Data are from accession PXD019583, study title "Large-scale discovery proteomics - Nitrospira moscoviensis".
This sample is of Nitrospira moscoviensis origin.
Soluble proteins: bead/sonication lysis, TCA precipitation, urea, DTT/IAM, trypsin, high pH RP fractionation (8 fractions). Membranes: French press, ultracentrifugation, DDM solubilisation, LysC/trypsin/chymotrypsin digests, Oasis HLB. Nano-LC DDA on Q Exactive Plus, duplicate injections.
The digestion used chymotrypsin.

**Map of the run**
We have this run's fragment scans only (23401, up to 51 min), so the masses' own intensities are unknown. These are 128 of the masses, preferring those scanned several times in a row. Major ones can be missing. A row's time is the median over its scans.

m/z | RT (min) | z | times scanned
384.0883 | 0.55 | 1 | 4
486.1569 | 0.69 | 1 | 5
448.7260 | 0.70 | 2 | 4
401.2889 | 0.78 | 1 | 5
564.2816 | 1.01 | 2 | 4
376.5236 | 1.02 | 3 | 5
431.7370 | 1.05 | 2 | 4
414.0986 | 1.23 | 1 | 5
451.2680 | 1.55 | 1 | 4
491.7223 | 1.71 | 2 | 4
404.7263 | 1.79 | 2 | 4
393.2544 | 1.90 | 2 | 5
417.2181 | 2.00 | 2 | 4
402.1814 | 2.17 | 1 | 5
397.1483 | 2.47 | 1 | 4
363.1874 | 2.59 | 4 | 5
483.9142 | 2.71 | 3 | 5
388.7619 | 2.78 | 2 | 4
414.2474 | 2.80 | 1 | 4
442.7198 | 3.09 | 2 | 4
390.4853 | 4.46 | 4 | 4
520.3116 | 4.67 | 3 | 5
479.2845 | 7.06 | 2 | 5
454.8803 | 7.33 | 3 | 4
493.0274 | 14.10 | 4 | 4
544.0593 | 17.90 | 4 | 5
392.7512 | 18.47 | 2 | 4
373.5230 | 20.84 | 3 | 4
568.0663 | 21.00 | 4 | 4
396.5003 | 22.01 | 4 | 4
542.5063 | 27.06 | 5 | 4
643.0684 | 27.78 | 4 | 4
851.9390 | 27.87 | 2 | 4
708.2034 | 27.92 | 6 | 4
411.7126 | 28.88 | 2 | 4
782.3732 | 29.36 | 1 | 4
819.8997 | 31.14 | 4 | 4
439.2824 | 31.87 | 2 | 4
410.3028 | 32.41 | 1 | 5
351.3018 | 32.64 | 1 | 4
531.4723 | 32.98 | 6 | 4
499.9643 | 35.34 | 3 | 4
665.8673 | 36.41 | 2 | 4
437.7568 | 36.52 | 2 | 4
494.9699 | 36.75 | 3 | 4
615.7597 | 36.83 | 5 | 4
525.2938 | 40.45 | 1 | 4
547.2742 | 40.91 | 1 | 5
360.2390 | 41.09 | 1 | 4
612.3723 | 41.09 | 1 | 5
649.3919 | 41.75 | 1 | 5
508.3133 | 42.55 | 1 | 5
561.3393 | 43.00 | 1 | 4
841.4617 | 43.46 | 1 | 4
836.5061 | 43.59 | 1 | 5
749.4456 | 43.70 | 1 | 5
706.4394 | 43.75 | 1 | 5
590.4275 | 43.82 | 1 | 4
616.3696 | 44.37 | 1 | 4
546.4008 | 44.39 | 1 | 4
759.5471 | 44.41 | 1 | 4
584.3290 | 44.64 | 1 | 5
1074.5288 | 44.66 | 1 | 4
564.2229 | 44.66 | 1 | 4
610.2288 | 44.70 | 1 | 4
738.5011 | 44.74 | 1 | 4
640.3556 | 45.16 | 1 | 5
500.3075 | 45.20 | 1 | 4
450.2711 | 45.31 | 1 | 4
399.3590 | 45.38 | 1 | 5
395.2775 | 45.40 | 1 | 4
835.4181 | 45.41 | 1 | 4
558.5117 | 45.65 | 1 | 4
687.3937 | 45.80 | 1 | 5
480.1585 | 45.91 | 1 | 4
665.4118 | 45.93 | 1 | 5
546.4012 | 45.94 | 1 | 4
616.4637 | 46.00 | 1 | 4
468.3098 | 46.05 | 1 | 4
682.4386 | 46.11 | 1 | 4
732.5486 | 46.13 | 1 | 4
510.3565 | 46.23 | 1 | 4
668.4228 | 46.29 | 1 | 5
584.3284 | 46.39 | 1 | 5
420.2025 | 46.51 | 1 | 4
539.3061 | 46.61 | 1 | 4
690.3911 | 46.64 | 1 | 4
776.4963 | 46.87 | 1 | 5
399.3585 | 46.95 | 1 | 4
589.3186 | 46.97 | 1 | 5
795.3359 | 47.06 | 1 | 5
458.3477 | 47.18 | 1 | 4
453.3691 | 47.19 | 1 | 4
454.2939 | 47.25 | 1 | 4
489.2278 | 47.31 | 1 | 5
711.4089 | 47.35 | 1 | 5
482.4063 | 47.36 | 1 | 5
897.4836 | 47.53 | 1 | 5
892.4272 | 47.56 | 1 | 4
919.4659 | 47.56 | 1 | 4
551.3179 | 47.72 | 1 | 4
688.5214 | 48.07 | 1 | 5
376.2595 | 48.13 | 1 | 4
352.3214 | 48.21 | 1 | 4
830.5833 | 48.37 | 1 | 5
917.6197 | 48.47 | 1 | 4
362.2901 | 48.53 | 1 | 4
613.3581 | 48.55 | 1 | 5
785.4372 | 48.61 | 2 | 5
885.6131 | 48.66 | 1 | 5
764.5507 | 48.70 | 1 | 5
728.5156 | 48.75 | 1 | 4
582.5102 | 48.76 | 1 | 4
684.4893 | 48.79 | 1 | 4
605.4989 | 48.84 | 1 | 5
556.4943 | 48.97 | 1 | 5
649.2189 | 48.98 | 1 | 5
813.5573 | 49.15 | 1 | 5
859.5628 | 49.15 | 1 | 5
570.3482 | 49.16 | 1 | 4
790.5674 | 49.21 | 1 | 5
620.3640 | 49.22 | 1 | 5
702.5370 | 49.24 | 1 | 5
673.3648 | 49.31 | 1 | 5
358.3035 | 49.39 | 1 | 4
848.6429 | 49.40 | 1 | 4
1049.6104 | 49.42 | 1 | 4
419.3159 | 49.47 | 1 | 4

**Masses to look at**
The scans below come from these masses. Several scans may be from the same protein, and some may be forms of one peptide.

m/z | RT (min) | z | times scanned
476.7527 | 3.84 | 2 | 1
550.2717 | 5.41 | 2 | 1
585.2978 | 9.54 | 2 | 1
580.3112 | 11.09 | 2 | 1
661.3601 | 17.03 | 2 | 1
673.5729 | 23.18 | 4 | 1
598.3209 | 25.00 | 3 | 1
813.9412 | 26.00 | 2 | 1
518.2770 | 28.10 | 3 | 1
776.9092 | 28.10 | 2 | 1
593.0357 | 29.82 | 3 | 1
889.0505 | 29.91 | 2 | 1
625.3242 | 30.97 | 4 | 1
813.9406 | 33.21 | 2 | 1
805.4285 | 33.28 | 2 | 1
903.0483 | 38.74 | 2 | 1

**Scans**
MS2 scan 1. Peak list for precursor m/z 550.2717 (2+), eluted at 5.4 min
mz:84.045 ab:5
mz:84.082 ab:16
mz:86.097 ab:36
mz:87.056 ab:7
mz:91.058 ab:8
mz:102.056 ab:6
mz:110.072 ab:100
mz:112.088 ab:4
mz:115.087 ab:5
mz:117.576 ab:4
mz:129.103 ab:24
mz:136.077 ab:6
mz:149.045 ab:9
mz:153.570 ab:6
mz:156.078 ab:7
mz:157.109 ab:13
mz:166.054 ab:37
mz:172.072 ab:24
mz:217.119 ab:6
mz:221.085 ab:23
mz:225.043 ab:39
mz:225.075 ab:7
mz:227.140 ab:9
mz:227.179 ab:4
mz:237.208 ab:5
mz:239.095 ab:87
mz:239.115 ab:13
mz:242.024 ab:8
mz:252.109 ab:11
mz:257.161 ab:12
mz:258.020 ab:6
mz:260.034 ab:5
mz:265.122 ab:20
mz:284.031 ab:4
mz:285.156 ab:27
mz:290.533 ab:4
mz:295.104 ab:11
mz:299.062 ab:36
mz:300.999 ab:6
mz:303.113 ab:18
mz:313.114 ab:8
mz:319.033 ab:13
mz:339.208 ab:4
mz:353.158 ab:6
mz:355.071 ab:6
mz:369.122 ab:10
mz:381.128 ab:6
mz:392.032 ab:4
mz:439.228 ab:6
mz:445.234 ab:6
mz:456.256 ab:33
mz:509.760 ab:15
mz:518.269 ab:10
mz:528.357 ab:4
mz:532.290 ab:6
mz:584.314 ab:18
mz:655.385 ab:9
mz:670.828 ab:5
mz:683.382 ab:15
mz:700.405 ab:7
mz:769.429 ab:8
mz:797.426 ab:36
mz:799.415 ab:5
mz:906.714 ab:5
Assigned peaks: y_1 (166.054), y_2 (303.113), b_4 (456.256), b_5 (584.314), b_6 (683.382), b_7 (797.426), y_1-CH4SO (102.056), y_2-CH4SO (239.115), y_3-CH4SO (353.158), b_4-NH3 (439.228), a_6 (655.385), a_7 (769.429), prec-CH4SO^2+ (518.269), imm Q-NH3 (84.045), imm L/I (86.097), imm N (87.056), imm H (110.072), imm R-NH3 (112.088)
Plausible peptides:
1. RIADQVNHM[+15.9949], probability 99%
From: ATP synthase epsilon chain (atpC, A0A0K2G708)

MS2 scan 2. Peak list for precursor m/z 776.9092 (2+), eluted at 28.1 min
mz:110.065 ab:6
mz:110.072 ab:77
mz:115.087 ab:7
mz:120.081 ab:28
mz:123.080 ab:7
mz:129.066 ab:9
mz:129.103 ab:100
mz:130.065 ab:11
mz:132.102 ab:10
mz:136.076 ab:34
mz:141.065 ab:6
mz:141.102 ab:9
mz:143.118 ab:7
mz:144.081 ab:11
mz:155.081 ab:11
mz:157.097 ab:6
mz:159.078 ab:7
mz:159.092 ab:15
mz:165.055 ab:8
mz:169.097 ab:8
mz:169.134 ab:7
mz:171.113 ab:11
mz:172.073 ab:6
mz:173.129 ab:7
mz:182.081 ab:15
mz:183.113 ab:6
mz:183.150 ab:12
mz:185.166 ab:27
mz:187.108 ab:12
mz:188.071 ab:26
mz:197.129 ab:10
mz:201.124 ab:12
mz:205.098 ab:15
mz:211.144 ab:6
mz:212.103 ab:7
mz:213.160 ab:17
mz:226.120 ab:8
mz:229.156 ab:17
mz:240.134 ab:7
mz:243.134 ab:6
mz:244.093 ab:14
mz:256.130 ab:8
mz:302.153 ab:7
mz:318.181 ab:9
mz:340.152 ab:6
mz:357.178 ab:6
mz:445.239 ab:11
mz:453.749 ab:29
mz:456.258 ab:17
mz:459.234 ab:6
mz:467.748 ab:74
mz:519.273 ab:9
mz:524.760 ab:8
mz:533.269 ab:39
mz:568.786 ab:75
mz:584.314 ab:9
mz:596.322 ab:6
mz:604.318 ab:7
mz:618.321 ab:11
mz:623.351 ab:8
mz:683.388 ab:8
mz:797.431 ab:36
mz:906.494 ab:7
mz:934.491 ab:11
Against scan 1, the neutral mass is about 453.28 Da heavier. The peaks in common include that scan's b_4, b_5, b_6 and b_7.
Assigned peaks: y_1 (205.098), y_2 (318.181), b_4 (456.258), b_5 (584.314), b_6 (683.388), b_7 (797.431), b_8 (934.491), b_8^2+ (467.748), b_9^2+ (533.269), b_10^2+ (568.786), b_11^2+ (618.321), b_8-NH3^2+ (459.234), b_9-NH3^2+ (524.760), a_8 (906.494), int MAV (302.153), imm H (110.072), imm W (159.092)
Plausible peptides:
1. RIADQVNHMAVLW, probability 99%
From: ATP synthase epsilon chain (atpC, A0A0K2G708)

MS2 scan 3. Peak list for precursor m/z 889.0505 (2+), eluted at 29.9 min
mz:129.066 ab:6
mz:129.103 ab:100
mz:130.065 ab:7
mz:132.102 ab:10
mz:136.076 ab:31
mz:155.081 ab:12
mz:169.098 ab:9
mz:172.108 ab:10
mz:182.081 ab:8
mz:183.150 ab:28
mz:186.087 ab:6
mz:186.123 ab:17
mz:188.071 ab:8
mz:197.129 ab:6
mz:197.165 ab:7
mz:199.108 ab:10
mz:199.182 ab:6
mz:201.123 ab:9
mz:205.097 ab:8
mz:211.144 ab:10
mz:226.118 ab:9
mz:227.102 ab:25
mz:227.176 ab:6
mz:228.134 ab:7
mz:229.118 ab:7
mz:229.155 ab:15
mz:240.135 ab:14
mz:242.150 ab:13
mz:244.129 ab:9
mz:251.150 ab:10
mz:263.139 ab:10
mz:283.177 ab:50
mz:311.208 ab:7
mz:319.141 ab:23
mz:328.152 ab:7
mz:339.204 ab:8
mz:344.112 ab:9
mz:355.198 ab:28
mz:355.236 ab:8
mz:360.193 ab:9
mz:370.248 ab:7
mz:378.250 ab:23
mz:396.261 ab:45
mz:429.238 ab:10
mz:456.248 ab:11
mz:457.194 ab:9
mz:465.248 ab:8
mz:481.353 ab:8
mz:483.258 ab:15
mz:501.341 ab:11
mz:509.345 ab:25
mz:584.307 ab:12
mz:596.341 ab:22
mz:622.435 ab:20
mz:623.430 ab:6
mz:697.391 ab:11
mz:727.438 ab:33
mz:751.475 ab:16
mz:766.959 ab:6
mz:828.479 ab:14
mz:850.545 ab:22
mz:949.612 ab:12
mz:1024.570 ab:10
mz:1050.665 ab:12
Assigned peaks: y_1 (132.102), y_4 (501.341), y_6 (727.438), y_7 (828.479), b_2 (155.081), b_3 (283.177), b_4 (396.261), b_5 (509.345), b_6 (622.435), b_7 (751.475), b_8 (850.545), b_9 (949.612), b_10 (1050.665), b_14^2+ (766.959), y_2-H2O (227.176), y_3-H2O (355.236), b_4-H2O (378.250), a_5 (481.353), int TPE (328.152), int PEK (355.198), int KQL (370.248), int EVVT (429.238), int TPEK (456.248), int PEKQ (483.258), int PEKQL (596.341)
Plausible peptides:
1. PGKILLEVVTPEKQLL, probability 99%
From: ATP synthase epsilon chain (atpC, A0A0K2G708)

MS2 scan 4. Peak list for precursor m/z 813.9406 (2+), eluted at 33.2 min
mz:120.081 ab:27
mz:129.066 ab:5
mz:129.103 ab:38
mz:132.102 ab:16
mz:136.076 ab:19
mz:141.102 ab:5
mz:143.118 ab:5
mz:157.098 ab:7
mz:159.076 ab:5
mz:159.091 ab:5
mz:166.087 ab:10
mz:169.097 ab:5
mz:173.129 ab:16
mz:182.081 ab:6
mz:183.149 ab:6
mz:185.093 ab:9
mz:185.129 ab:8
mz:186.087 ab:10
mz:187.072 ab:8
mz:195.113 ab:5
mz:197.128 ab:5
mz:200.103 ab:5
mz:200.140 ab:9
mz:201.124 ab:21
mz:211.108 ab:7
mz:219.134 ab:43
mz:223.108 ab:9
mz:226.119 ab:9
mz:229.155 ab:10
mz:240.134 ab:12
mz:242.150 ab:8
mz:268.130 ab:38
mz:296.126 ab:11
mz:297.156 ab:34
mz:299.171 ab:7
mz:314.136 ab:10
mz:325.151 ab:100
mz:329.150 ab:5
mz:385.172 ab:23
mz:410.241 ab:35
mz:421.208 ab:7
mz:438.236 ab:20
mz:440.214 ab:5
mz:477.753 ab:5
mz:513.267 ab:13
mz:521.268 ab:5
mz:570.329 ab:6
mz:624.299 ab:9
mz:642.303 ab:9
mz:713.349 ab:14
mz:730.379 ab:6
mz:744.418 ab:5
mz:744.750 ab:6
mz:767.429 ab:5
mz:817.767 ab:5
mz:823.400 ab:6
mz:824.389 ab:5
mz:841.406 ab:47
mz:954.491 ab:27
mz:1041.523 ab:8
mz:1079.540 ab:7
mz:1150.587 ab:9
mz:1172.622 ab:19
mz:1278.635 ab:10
Assigned peaks: y_1 (132.102), y_2 (219.134), y_11 (1172.622), y_2-H2O (201.124), b_2-NH3 (211.108), b_3-NH3 (268.130), b_4-NH3 (325.151), b_5-NH3 (438.236), b_11-NH3 (1079.540), b_12-NH3 (1150.587), b_13-NH3 (1278.635), a_2 (200.140), int PSE-H2O (296.126), int PSE (314.136), int PSEA (385.172), int PSEAK (513.267)
Plausible peptides:
1. QVGGLPSEAKEAQISL, probability 60%
2. something unlisted, probability 40%
From: ATP synthase epsilon chain (atpC, A0A0K2G708), if the peptide is right

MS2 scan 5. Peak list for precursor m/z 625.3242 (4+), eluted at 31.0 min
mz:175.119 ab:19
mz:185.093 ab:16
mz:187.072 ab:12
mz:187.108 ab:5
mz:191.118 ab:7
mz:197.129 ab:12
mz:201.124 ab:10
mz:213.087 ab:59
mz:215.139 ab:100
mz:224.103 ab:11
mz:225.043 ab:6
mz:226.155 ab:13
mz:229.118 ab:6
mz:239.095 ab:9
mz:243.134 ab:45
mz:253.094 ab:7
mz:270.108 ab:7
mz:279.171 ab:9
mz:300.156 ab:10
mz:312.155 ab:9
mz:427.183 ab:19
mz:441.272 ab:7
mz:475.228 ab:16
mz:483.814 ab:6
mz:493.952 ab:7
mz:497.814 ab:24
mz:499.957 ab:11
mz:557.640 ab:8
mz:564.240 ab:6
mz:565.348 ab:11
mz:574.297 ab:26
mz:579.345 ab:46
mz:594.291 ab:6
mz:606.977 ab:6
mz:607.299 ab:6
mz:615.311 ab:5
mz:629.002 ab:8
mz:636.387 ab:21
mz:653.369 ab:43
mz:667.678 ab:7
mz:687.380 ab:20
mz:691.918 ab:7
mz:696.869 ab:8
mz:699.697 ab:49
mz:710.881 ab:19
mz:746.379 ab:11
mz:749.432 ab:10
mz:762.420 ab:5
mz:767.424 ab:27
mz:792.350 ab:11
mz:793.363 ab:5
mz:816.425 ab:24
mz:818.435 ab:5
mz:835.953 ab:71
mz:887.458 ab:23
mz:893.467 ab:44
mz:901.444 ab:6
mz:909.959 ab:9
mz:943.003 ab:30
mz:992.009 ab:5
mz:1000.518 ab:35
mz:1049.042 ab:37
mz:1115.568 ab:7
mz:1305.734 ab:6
Assigned peaks: y_2 (279.171), y_12 (1305.734), y_12^2+ (653.369), y_13^2+ (710.881), y_14^2+ (767.424), y_15^2+ (835.953), y_15^3+ (557.640), y_16^2+ (893.467), y_17^2+ (943.003), y_17^3+ (629.002), y_18^2+ (1000.518), y_19^2+ (1049.042), y_19^3+ (699.697), b_2 (243.134), b_3 (300.156), b_17^2+ (909.959), b_17^3+ (606.977), y_7-NH3 (818.435), y_18-NH3^2+ (992.009), b_17-NH3^2+ (901.444), a_2 (215.139), int PD-CO (185.093), int EG (187.072), int VS (187.108), int TV (201.124), int PD (213.087), int LD (229.118), int DH (253.094), int PDV (312.155), int PDVD (427.183), int PDVDH (564.240)
Plausible peptides:
1. LEGTPDVDHLDAVSRGRTVAELF selected as M+1, probability 99%
From: Bacterioferritin (bfrA, A0A0K2G9N6)

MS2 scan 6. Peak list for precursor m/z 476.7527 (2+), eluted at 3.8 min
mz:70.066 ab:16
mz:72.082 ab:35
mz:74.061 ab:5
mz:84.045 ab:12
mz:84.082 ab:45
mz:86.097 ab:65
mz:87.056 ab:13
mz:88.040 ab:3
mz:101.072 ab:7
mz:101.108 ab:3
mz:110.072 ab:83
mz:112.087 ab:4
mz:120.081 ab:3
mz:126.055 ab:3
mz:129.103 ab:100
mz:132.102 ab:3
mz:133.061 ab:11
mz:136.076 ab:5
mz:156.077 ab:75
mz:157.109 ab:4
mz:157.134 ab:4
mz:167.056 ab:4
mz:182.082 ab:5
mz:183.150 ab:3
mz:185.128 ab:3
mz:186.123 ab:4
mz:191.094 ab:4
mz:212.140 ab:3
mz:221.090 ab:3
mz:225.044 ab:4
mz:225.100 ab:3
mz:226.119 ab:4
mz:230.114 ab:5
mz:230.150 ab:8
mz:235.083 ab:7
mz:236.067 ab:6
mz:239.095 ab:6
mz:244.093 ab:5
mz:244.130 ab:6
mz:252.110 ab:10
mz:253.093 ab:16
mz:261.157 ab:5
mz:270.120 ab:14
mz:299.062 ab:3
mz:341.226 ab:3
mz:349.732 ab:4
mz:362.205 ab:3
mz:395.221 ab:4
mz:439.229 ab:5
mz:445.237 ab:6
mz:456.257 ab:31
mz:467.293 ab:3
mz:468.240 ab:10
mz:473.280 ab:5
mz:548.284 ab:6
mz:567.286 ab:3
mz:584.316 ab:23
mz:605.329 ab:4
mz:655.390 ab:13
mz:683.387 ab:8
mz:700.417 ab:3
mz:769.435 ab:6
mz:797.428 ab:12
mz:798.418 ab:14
Compared with scan 2, this peptide measures about 600.31 Da lighter. Recurring here: that scan's b_4, b_5, b_6 and b_7.
Assigned peaks: y_1 (156.077), y_2 (270.120), b_3 (341.226), b_4 (456.257), b_5 (584.316), b_6 (683.387), b_7 (797.428), y_2-H2O (252.110), y_2-NH3 (253.093), b_4-NH3 (439.229), b_5-NH3 (567.286), a_6 (655.390), a_7 (769.435), prec-NH3^2+ (468.240), int IA-CO (157.134), int IA (185.128), int DQ (244.093), imm V (72.082), imm Q-NH3 (84.045), imm L/I (86.097), imm N (87.056), imm D (88.040), imm Q (101.072), imm H (110.072), imm R-NH3 (112.087)
Plausible peptides:
1. RIADQVNH, probability 99%
From: ATP synthase epsilon chain (atpC, A0A0K2G708)

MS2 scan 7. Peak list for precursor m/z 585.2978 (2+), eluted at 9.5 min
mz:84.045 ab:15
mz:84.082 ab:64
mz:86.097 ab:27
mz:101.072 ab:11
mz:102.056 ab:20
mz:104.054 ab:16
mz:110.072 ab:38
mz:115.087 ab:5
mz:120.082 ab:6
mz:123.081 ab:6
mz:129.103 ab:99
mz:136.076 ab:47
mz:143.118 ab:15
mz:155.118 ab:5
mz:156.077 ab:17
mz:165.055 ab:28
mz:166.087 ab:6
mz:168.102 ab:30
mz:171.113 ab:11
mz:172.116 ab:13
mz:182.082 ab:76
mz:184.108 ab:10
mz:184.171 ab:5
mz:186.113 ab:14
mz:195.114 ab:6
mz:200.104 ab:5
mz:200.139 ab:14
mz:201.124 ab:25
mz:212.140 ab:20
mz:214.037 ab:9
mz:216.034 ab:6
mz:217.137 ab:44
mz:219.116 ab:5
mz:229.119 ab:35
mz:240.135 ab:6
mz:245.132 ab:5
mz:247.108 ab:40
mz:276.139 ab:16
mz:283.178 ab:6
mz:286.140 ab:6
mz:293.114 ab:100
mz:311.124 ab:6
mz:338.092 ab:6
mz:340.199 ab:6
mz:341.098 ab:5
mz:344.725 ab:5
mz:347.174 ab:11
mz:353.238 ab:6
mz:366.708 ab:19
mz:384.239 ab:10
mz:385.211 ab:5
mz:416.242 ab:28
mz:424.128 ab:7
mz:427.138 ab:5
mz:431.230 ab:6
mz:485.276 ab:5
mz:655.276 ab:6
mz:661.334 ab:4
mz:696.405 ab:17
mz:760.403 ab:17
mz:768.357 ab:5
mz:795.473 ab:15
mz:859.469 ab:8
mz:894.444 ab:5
Assigned peaks: y_1 (182.082), y_2 (311.124), b_2 (276.139), b_3 (347.174), b_6 (661.334), b_7 (760.403), b_8 (859.469), y_2-H2O (293.114), b_2-CH4SO (212.140), b_3-CH4SO (283.178), b_7-CH4SO (696.405), b_8-CH4SO (795.473), int EGV (286.140), int EGVV (385.211), imm E-H2O (84.045), imm K-NH3 (84.082), imm E (102.056), imm M (104.054), imm Y (136.076)
Plausible peptides:
1. M[+15.9949]KAKEGVVEY, probability 99%
From: Bacterioferritin (bfrA, A0A0K2G9N6)

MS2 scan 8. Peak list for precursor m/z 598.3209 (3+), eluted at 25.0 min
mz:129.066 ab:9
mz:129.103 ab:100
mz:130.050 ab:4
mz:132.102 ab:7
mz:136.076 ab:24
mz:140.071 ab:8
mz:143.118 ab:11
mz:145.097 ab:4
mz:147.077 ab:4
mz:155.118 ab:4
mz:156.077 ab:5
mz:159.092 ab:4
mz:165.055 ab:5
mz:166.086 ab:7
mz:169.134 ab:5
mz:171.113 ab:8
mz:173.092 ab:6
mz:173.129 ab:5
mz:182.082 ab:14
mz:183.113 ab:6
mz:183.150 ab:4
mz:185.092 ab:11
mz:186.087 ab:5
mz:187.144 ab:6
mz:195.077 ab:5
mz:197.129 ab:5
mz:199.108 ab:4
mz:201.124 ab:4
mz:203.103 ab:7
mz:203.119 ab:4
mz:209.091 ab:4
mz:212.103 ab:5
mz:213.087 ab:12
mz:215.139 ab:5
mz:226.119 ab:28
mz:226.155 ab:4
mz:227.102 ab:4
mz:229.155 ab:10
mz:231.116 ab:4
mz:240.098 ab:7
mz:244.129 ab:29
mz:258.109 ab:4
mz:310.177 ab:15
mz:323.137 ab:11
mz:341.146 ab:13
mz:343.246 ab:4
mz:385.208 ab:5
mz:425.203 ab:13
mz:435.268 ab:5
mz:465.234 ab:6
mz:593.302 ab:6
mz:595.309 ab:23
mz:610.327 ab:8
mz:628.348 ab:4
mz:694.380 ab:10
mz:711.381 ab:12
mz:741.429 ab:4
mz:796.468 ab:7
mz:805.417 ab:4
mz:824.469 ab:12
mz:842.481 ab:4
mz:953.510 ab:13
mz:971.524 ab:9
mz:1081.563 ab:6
Assigned peaks: y_1 (182.082), y_2 (310.177), y_3 (425.203), y_5 (595.309), y_6 (694.380), b_5 (628.348), b_7 (842.481), b_8 (971.524), y_2-NH3^2+ (147.077), y_7-NH3 (805.417), b_2-H2O (213.087), b_3-H2O (341.146), b_5-H2O (610.327), b_6-H2O (711.381), b_7-H2O (824.469), b_8-H2O (953.510), b_9-H2O (1081.563), a_2 (203.103), int VGLD (385.208), imm Y (136.076)
Plausible peptides:
1. ETQLRTIEQVGLDKY, probability 99%
From: Bacterioferritin (bfrA, A0A0K2G9N6)

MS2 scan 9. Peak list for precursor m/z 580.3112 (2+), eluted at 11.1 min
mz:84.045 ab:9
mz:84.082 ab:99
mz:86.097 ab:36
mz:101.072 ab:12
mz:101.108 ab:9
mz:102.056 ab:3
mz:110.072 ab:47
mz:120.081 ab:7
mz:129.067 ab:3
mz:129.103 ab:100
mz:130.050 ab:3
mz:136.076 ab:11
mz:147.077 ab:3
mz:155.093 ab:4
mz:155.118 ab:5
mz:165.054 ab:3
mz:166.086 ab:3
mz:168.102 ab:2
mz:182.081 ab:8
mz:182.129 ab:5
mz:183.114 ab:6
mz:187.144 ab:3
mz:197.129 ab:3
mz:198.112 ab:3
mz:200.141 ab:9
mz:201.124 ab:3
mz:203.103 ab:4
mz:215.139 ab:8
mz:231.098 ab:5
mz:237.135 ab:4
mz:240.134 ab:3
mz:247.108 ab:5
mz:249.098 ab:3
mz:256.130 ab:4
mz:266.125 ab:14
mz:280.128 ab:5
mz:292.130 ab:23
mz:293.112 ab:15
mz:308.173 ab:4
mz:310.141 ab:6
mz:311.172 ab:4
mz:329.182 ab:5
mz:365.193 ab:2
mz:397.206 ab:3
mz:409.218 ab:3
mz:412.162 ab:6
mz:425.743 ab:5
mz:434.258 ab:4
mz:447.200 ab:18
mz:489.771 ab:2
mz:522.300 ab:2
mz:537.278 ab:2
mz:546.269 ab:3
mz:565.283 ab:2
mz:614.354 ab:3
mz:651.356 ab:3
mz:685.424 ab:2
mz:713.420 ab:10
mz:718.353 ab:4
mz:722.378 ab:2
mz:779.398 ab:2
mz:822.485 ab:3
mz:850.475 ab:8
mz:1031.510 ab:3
Assigned peaks: y_1 (182.081), y_2 (310.141), y_3 (447.200), y_4 (546.269), y_6 (718.353), y_9 (1031.510), b_2 (200.141), b_3 (329.182), b_6 (614.354), b_7 (713.420), b_8 (850.475), b_8^2+ (425.743), b_9^2+ (489.771), y_2-H2O (292.130), y_2-NH3 (293.112), b_2-H2O (182.129), b_2-NH3 (183.114), b_3-H2O (311.172), a_1 (101.108), a_7 (685.424), a_8 (822.485), int AVH (308.173), int VHQ (365.193), int TAVH (409.218), imm E-H2O (84.045), imm K-NH3 (84.082), imm L/I (86.097), imm Q (101.072), imm E (102.056), imm H (110.072), imm Y (136.076)
Plausible peptides:
1. KAELTAVHQY, probability 99%
From: Bacterioferritin (bfrA, A0A0K2G9N6)

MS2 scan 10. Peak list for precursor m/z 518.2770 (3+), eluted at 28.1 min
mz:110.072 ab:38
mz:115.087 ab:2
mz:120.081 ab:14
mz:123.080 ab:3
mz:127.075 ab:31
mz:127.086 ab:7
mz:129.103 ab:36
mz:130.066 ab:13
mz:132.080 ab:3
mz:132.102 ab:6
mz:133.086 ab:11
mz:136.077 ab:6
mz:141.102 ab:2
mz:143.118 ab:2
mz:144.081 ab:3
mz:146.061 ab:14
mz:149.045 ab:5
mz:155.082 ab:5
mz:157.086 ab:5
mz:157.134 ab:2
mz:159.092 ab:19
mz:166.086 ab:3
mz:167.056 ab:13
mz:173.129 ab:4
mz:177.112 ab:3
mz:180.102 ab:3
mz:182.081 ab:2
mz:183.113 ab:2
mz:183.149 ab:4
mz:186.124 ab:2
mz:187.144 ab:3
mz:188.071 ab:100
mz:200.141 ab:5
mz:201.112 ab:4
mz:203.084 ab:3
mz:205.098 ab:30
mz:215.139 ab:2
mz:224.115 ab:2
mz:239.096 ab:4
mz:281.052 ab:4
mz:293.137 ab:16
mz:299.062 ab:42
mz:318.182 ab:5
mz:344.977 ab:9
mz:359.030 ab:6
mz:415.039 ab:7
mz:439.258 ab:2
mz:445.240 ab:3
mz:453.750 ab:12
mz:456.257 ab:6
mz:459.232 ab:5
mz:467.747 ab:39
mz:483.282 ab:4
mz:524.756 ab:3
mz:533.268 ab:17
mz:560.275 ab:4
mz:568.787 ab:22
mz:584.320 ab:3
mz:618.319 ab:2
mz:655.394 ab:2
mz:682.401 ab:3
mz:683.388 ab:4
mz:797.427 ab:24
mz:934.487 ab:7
The same neutral mass as scan 2, at another charge and at about the same time. Shared peaks include scan 2's b_7, b_8, b_8^2+, b_9^2+, b_10^2+, b_11^2+, y_1 and y_2.
Assigned peaks: y_1 (205.098), y_2 (318.182), b_4 (456.257), b_5 (584.320), b_6 (683.388), b_7 (797.427), b_8 (934.487), b_8^2+ (467.747), b_9^2+ (533.268), b_10^2+ (568.787), b_11^2+ (618.319), b_2-NH3^2+ (127.086), b_8-NH3^2+ (459.232), b_9-NH3^2+ (524.756), b_10-NH3^2+ (560.275), a_6 (655.394), imm H (110.072), imm W (159.092)
Plausible peptides:
1. RIADQVNHMAVLW, probability 99%
From: ATP synthase epsilon chain (atpC, A0A0K2G708)

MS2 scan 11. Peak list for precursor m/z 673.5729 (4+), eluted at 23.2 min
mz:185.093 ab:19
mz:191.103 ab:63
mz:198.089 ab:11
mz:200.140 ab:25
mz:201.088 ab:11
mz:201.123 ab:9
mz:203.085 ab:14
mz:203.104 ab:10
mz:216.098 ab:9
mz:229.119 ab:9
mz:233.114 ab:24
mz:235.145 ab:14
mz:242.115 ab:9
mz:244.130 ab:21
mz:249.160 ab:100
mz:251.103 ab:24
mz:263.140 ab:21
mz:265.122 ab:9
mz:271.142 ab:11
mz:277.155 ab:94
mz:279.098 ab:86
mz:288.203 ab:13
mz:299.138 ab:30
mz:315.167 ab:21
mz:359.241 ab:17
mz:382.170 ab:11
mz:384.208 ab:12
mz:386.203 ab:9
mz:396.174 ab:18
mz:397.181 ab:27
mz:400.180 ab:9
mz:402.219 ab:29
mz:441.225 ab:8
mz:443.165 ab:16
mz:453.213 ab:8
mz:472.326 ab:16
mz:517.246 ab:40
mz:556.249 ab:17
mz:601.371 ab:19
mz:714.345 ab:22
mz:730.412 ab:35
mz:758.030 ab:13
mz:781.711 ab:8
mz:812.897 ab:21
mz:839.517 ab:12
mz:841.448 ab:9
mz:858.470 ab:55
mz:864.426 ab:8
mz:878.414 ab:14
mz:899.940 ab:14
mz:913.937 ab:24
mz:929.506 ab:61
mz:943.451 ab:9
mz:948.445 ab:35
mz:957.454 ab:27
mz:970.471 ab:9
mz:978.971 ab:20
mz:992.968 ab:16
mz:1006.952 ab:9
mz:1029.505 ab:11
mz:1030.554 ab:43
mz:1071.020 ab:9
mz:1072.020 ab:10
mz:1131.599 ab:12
Assigned peaks: -
Plausible peptides: unassigned

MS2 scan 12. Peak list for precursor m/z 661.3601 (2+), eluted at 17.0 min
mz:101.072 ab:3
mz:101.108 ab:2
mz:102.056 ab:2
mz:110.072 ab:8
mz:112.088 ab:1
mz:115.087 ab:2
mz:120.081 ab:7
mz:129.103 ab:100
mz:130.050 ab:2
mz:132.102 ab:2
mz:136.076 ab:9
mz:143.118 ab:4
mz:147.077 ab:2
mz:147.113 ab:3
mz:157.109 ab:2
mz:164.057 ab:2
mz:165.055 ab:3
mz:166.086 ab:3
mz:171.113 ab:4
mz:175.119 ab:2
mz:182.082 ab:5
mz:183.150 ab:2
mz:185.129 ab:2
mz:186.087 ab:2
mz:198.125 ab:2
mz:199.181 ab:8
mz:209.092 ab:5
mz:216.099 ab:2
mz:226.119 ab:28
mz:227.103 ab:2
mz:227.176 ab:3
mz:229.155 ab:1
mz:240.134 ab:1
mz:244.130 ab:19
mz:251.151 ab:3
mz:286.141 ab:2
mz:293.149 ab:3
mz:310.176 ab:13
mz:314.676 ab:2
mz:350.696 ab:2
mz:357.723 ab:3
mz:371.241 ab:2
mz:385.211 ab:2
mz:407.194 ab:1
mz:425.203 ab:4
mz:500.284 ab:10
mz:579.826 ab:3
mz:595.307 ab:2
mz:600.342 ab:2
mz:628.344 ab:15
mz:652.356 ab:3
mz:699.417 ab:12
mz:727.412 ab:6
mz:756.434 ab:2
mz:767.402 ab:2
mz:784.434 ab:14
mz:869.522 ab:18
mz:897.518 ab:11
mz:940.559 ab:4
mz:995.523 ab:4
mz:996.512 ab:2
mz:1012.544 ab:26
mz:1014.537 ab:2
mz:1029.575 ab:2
Compared with scan 8, the neutral mass is about 471.24 Da lighter. The peaks in common include scan 8's y_1, y_2, y_3 and y_5. Shifted by that mass: that scan's b_7 to 371.241 (b_3 here), b_8 to 500.284 (b_4 here).
Assigned peaks: y_1 (182.082), y_2 (310.176), y_3 (425.203), y_5 (595.307), b_3 (371.241), b_4 (500.284), b_5 (628.344), b_5^2+ (314.676), b_6 (727.412), b_7 (784.434), b_8 (897.518), b_9 (1012.544), y_2-NH3 (293.149), y_3-H2O (407.194), b_7-NH3 (767.402), b_9-NH3 (995.523), a_6 (699.417), a_7 (756.434), a_8 (869.522), prec-H2O^2+ (652.356), int GLD (286.141), int VGLD (385.211), imm Q (101.072), imm K (101.108), imm E (102.056), imm R-NH3 (112.088), imm Y (136.076)
Plausible peptides:
1. RTIEQVGLDKY, probability 99%
From: Bacterioferritin (bfrA, A0A0K2G9N6)

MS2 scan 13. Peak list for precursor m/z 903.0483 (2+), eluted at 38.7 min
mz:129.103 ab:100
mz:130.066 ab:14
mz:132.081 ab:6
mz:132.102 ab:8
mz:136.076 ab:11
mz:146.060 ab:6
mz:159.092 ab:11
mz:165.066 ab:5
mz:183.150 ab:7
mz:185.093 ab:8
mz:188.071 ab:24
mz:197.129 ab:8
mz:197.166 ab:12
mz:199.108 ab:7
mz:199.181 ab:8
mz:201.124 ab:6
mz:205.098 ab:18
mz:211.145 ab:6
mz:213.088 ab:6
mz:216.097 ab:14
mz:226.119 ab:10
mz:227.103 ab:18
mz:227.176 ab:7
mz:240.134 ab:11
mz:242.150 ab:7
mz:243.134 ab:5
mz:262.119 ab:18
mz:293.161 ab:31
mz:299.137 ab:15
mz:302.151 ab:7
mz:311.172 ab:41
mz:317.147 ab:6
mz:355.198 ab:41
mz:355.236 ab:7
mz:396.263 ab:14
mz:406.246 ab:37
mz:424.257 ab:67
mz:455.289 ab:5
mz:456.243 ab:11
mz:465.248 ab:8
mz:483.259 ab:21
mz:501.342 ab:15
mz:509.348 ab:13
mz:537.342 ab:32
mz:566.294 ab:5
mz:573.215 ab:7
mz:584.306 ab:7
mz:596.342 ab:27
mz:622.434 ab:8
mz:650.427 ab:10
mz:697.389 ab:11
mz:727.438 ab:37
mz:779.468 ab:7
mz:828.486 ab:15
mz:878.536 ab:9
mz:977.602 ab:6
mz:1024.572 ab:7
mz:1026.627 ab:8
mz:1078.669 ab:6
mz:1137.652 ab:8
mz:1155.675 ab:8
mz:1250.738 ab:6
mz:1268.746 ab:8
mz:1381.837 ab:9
Compared with scan 3, this peptide measures about 28.00 Da heavier. Shared peaks include that scan's y_1, y_4, y_6 and y_7. Moved by the same mass: that scan's b_3 to 311.172, b_4 to 424.257, b_5 to 537.342, b_6 to 650.427, b_7 to 779.468.
Assigned peaks: y_1 (132.102), y_4 (501.342), y_6 (727.438), y_7 (828.486), y_9 (1026.627), y_10 (1155.675), y_11 (1268.746), y_12 (1381.837), b_3 (311.172), b_4 (424.257), b_5 (537.342), b_6 (650.427), b_7 (779.468), b_8 (878.536), b_9 (977.602), y_2-H2O (227.176), y_3-H2O (355.236), y_10-H2O (1137.652), y_11-H2O (1250.738), b_2-H2O (165.066), b_3-H2O (293.161), b_4-H2O (406.246), a_4 (396.263), a_5 (509.348), a_6 (622.434), int PEK (355.198), int LLEV (455.289), int PEKQ (483.259), int PEKQL (596.342)
Plausible peptides:
1. [+27.9949]-PGKILLEVVTPEKQLL, probability 75%
2. PGK[+27.9949]ILLEVVTPEKQLL, probability 10%
3. something unlisted, probability 15%
Too few site-determining ions to place the modification firmly.
From: ATP synthase epsilon chain (atpC, A0A0K2G708)

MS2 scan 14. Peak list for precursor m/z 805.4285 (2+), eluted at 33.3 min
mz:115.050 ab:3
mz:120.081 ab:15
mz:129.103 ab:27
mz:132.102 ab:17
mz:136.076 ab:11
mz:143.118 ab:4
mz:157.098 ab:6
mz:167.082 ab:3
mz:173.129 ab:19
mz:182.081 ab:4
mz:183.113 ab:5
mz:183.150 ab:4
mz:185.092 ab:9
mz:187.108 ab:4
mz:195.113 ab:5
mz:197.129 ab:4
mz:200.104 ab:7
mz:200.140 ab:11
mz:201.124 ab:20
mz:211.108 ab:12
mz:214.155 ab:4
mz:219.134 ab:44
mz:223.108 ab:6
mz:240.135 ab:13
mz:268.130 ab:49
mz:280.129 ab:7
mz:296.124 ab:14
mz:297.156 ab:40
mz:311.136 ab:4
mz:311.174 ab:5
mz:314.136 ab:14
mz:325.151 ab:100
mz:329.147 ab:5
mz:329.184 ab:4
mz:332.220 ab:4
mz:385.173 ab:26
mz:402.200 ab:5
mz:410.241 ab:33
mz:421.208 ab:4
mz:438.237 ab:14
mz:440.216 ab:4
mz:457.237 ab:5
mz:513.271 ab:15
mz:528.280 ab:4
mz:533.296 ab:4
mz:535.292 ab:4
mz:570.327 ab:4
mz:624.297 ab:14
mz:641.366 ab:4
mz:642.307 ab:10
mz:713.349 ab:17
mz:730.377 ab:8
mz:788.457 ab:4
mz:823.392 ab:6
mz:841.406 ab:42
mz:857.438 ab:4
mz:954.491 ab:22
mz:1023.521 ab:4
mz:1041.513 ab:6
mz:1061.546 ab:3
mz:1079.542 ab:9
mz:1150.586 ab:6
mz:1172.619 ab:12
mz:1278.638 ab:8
Assigned peaks: y_1 (132.102), y_2 (219.134), y_3 (332.220), y_7 (788.457), y_11 (1172.619), b_2 (211.108), b_3 (268.130), b_4 (325.151), b_5 (438.237), b_6 (535.292), b_11 (1079.542), b_12 (1150.586), b_13 (1278.638), y_2-H2O (201.124), b_5-NH3 (421.208), b_11-H2O (1061.546), a_2 (183.113), a_3 (240.135), a_4 (297.156), a_5 (410.241), int GG (115.050), int VG-CO (129.103), int VG (157.098), int PS-H2O (167.082), int PS (185.092), int AQ (200.104), int AK (200.140), int PSE-H2O (296.124), int EAQ-H2O (311.136), int EAK-H2O (311.174), int PSE (314.136), int EAQ (329.147), int EAK (329.184), int PSEA (385.173), int PSEAK (513.271)
Plausible peptides:
1. [-17.0265]-QVGGLPSEAKEAQISL, probability 99%
From: ATP synthase epsilon chain (atpC, A0A0K2G708)

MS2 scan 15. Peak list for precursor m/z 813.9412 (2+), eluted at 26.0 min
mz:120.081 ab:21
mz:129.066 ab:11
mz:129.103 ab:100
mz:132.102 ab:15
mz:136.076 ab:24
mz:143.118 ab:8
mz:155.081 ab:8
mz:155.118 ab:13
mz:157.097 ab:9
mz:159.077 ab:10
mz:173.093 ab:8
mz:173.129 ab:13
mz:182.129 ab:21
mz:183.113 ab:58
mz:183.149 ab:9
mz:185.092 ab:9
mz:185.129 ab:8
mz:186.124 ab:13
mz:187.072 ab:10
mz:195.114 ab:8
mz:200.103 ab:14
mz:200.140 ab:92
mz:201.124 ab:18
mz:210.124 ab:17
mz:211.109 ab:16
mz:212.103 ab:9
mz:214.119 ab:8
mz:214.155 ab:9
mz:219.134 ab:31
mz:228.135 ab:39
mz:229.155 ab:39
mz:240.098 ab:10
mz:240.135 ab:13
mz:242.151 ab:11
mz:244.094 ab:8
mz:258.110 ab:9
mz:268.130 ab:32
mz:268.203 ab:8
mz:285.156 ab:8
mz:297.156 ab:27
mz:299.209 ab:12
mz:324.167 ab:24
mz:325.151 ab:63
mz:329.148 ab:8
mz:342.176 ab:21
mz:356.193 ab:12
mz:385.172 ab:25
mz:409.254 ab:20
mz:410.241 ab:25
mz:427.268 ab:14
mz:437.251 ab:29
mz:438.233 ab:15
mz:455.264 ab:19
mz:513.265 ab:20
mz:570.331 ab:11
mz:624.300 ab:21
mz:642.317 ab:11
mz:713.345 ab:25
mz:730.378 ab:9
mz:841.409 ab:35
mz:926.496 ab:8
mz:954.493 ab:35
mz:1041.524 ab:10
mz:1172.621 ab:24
Relative to scan 14, this peptide measures about 17.03 Da heavier. Shared peaks include scan 14's y_1, y_2 and y_11. Shifted by that mass: scan 14's b_2 to 228.135, b_3 to 285.156, b_4 to 342.176, b_5 to 455.264.
Assigned peaks: y_1 (132.102), y_2 (219.134), y_11 (1172.621), b_2 (228.135), b_3 (285.156), b_4 (342.176), b_5 (455.264), y_2-H2O (201.124), b_2-H2O (210.124), b_2-NH3 (211.109), b_3-NH3 (268.130), b_4-H2O (324.167), b_4-NH3 (325.151), b_5-H2O (437.251), b_5-NH3 (438.233), a_2 (200.140), a_5 (427.268), int VGG (214.119), int EAQ (329.148), int PSEA (385.172), int PSEAK (513.265)
Plausible peptides:
1. QVGGLPSEAKEAQISL, probability 90%
From: ATP synthase epsilon chain (atpC, A0A0K2G708)

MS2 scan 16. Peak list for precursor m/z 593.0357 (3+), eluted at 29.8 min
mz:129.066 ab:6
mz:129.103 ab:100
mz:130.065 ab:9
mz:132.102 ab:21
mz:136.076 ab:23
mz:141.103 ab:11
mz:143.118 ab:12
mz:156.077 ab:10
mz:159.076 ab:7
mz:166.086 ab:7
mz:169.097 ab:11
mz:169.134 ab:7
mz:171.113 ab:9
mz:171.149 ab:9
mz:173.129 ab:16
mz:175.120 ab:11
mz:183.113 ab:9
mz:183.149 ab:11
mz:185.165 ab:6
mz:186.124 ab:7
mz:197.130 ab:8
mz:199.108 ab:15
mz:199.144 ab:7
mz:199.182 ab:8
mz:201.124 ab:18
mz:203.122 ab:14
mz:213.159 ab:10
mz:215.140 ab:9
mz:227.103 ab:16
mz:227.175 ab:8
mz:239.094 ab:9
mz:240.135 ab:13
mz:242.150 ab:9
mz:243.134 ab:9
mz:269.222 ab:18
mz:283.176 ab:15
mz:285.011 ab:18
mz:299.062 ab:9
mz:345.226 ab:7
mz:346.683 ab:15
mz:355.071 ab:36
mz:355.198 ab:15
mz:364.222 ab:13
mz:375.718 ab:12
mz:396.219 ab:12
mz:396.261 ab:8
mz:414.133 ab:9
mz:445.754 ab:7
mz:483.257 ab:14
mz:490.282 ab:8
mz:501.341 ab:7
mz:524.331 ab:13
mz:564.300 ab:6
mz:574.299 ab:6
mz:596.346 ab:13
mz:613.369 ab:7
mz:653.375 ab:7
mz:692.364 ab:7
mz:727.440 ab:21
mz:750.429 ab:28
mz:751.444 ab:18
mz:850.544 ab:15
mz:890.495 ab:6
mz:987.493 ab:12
Same neutral mass as scan 3, in a different charge state and at about the same time. The peaks in common include that scan's b_3, b_4, b_8, y_1, y_4 and y_6.
Assigned peaks: y_1 (132.102), y_4 (501.341), y_6 (727.440), y_6^2+ (364.222), b_3 (283.176), b_4 (396.261), b_8 (850.544), y_2-H2O (227.175)
Plausible peptides:
1. PGKILLEVVTPEKQLL, probability 90%
From: ATP synthase epsilon chain (atpC, A0A0K2G708)

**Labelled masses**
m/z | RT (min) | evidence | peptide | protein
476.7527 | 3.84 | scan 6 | RIADQVNH | atpC
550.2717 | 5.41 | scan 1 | RIADQVNHM[+15.9949] | atpC
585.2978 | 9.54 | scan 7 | M[+15.9949]KAKEGVVEY | bfrA
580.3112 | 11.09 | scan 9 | KAELTAVHQY | bfrA
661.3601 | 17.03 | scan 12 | RTIEQVGLDKY | bfrA
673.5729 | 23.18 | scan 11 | no label | -
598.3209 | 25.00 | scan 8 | ETQLRTIEQVGLDKY | bfrA
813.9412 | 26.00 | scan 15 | QVGGLPSEAKEAQISL | atpC
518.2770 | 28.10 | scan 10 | RIADQVNHMAVLW | atpC
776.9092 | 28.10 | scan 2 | RIADQVNHMAVLW | atpC
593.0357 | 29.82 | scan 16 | PGKILLEVVTPEKQLL | atpC
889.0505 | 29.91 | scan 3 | PGKILLEVVTPEKQLL | atpC
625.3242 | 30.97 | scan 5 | LEGTPDVDHLDAVSRGRTVAELF selected as M+1 | bfrA
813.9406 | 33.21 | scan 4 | QVGGLPSEAKEAQISL (uncertain) | atpC, if the peptide is right
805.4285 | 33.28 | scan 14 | [-17.0265]-QVGGLPSEAKEAQISL | atpC
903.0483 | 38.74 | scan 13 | [+27.9949]-PGKILLEVVTPEKQLL (site uncertain) | atpC

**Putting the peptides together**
- Scans 1, 2, 3, 6, 10, 13, 14, 15 and 16: 5 peptides of ATP synthase epsilon chain (atpC, A0A0K2G708). These scans cover residues 2-17, 54-66 and 106-121 of its 141 residues. Scan 4 may belong here too.
- Scans 5, 7, 8, 9 and 12: 5 peptides of Bacterioferritin (bfrA, A0A0K2G9N6). These scans cover residues 1-10, 16-25, 65-87 and 135-149 of its 156 residues.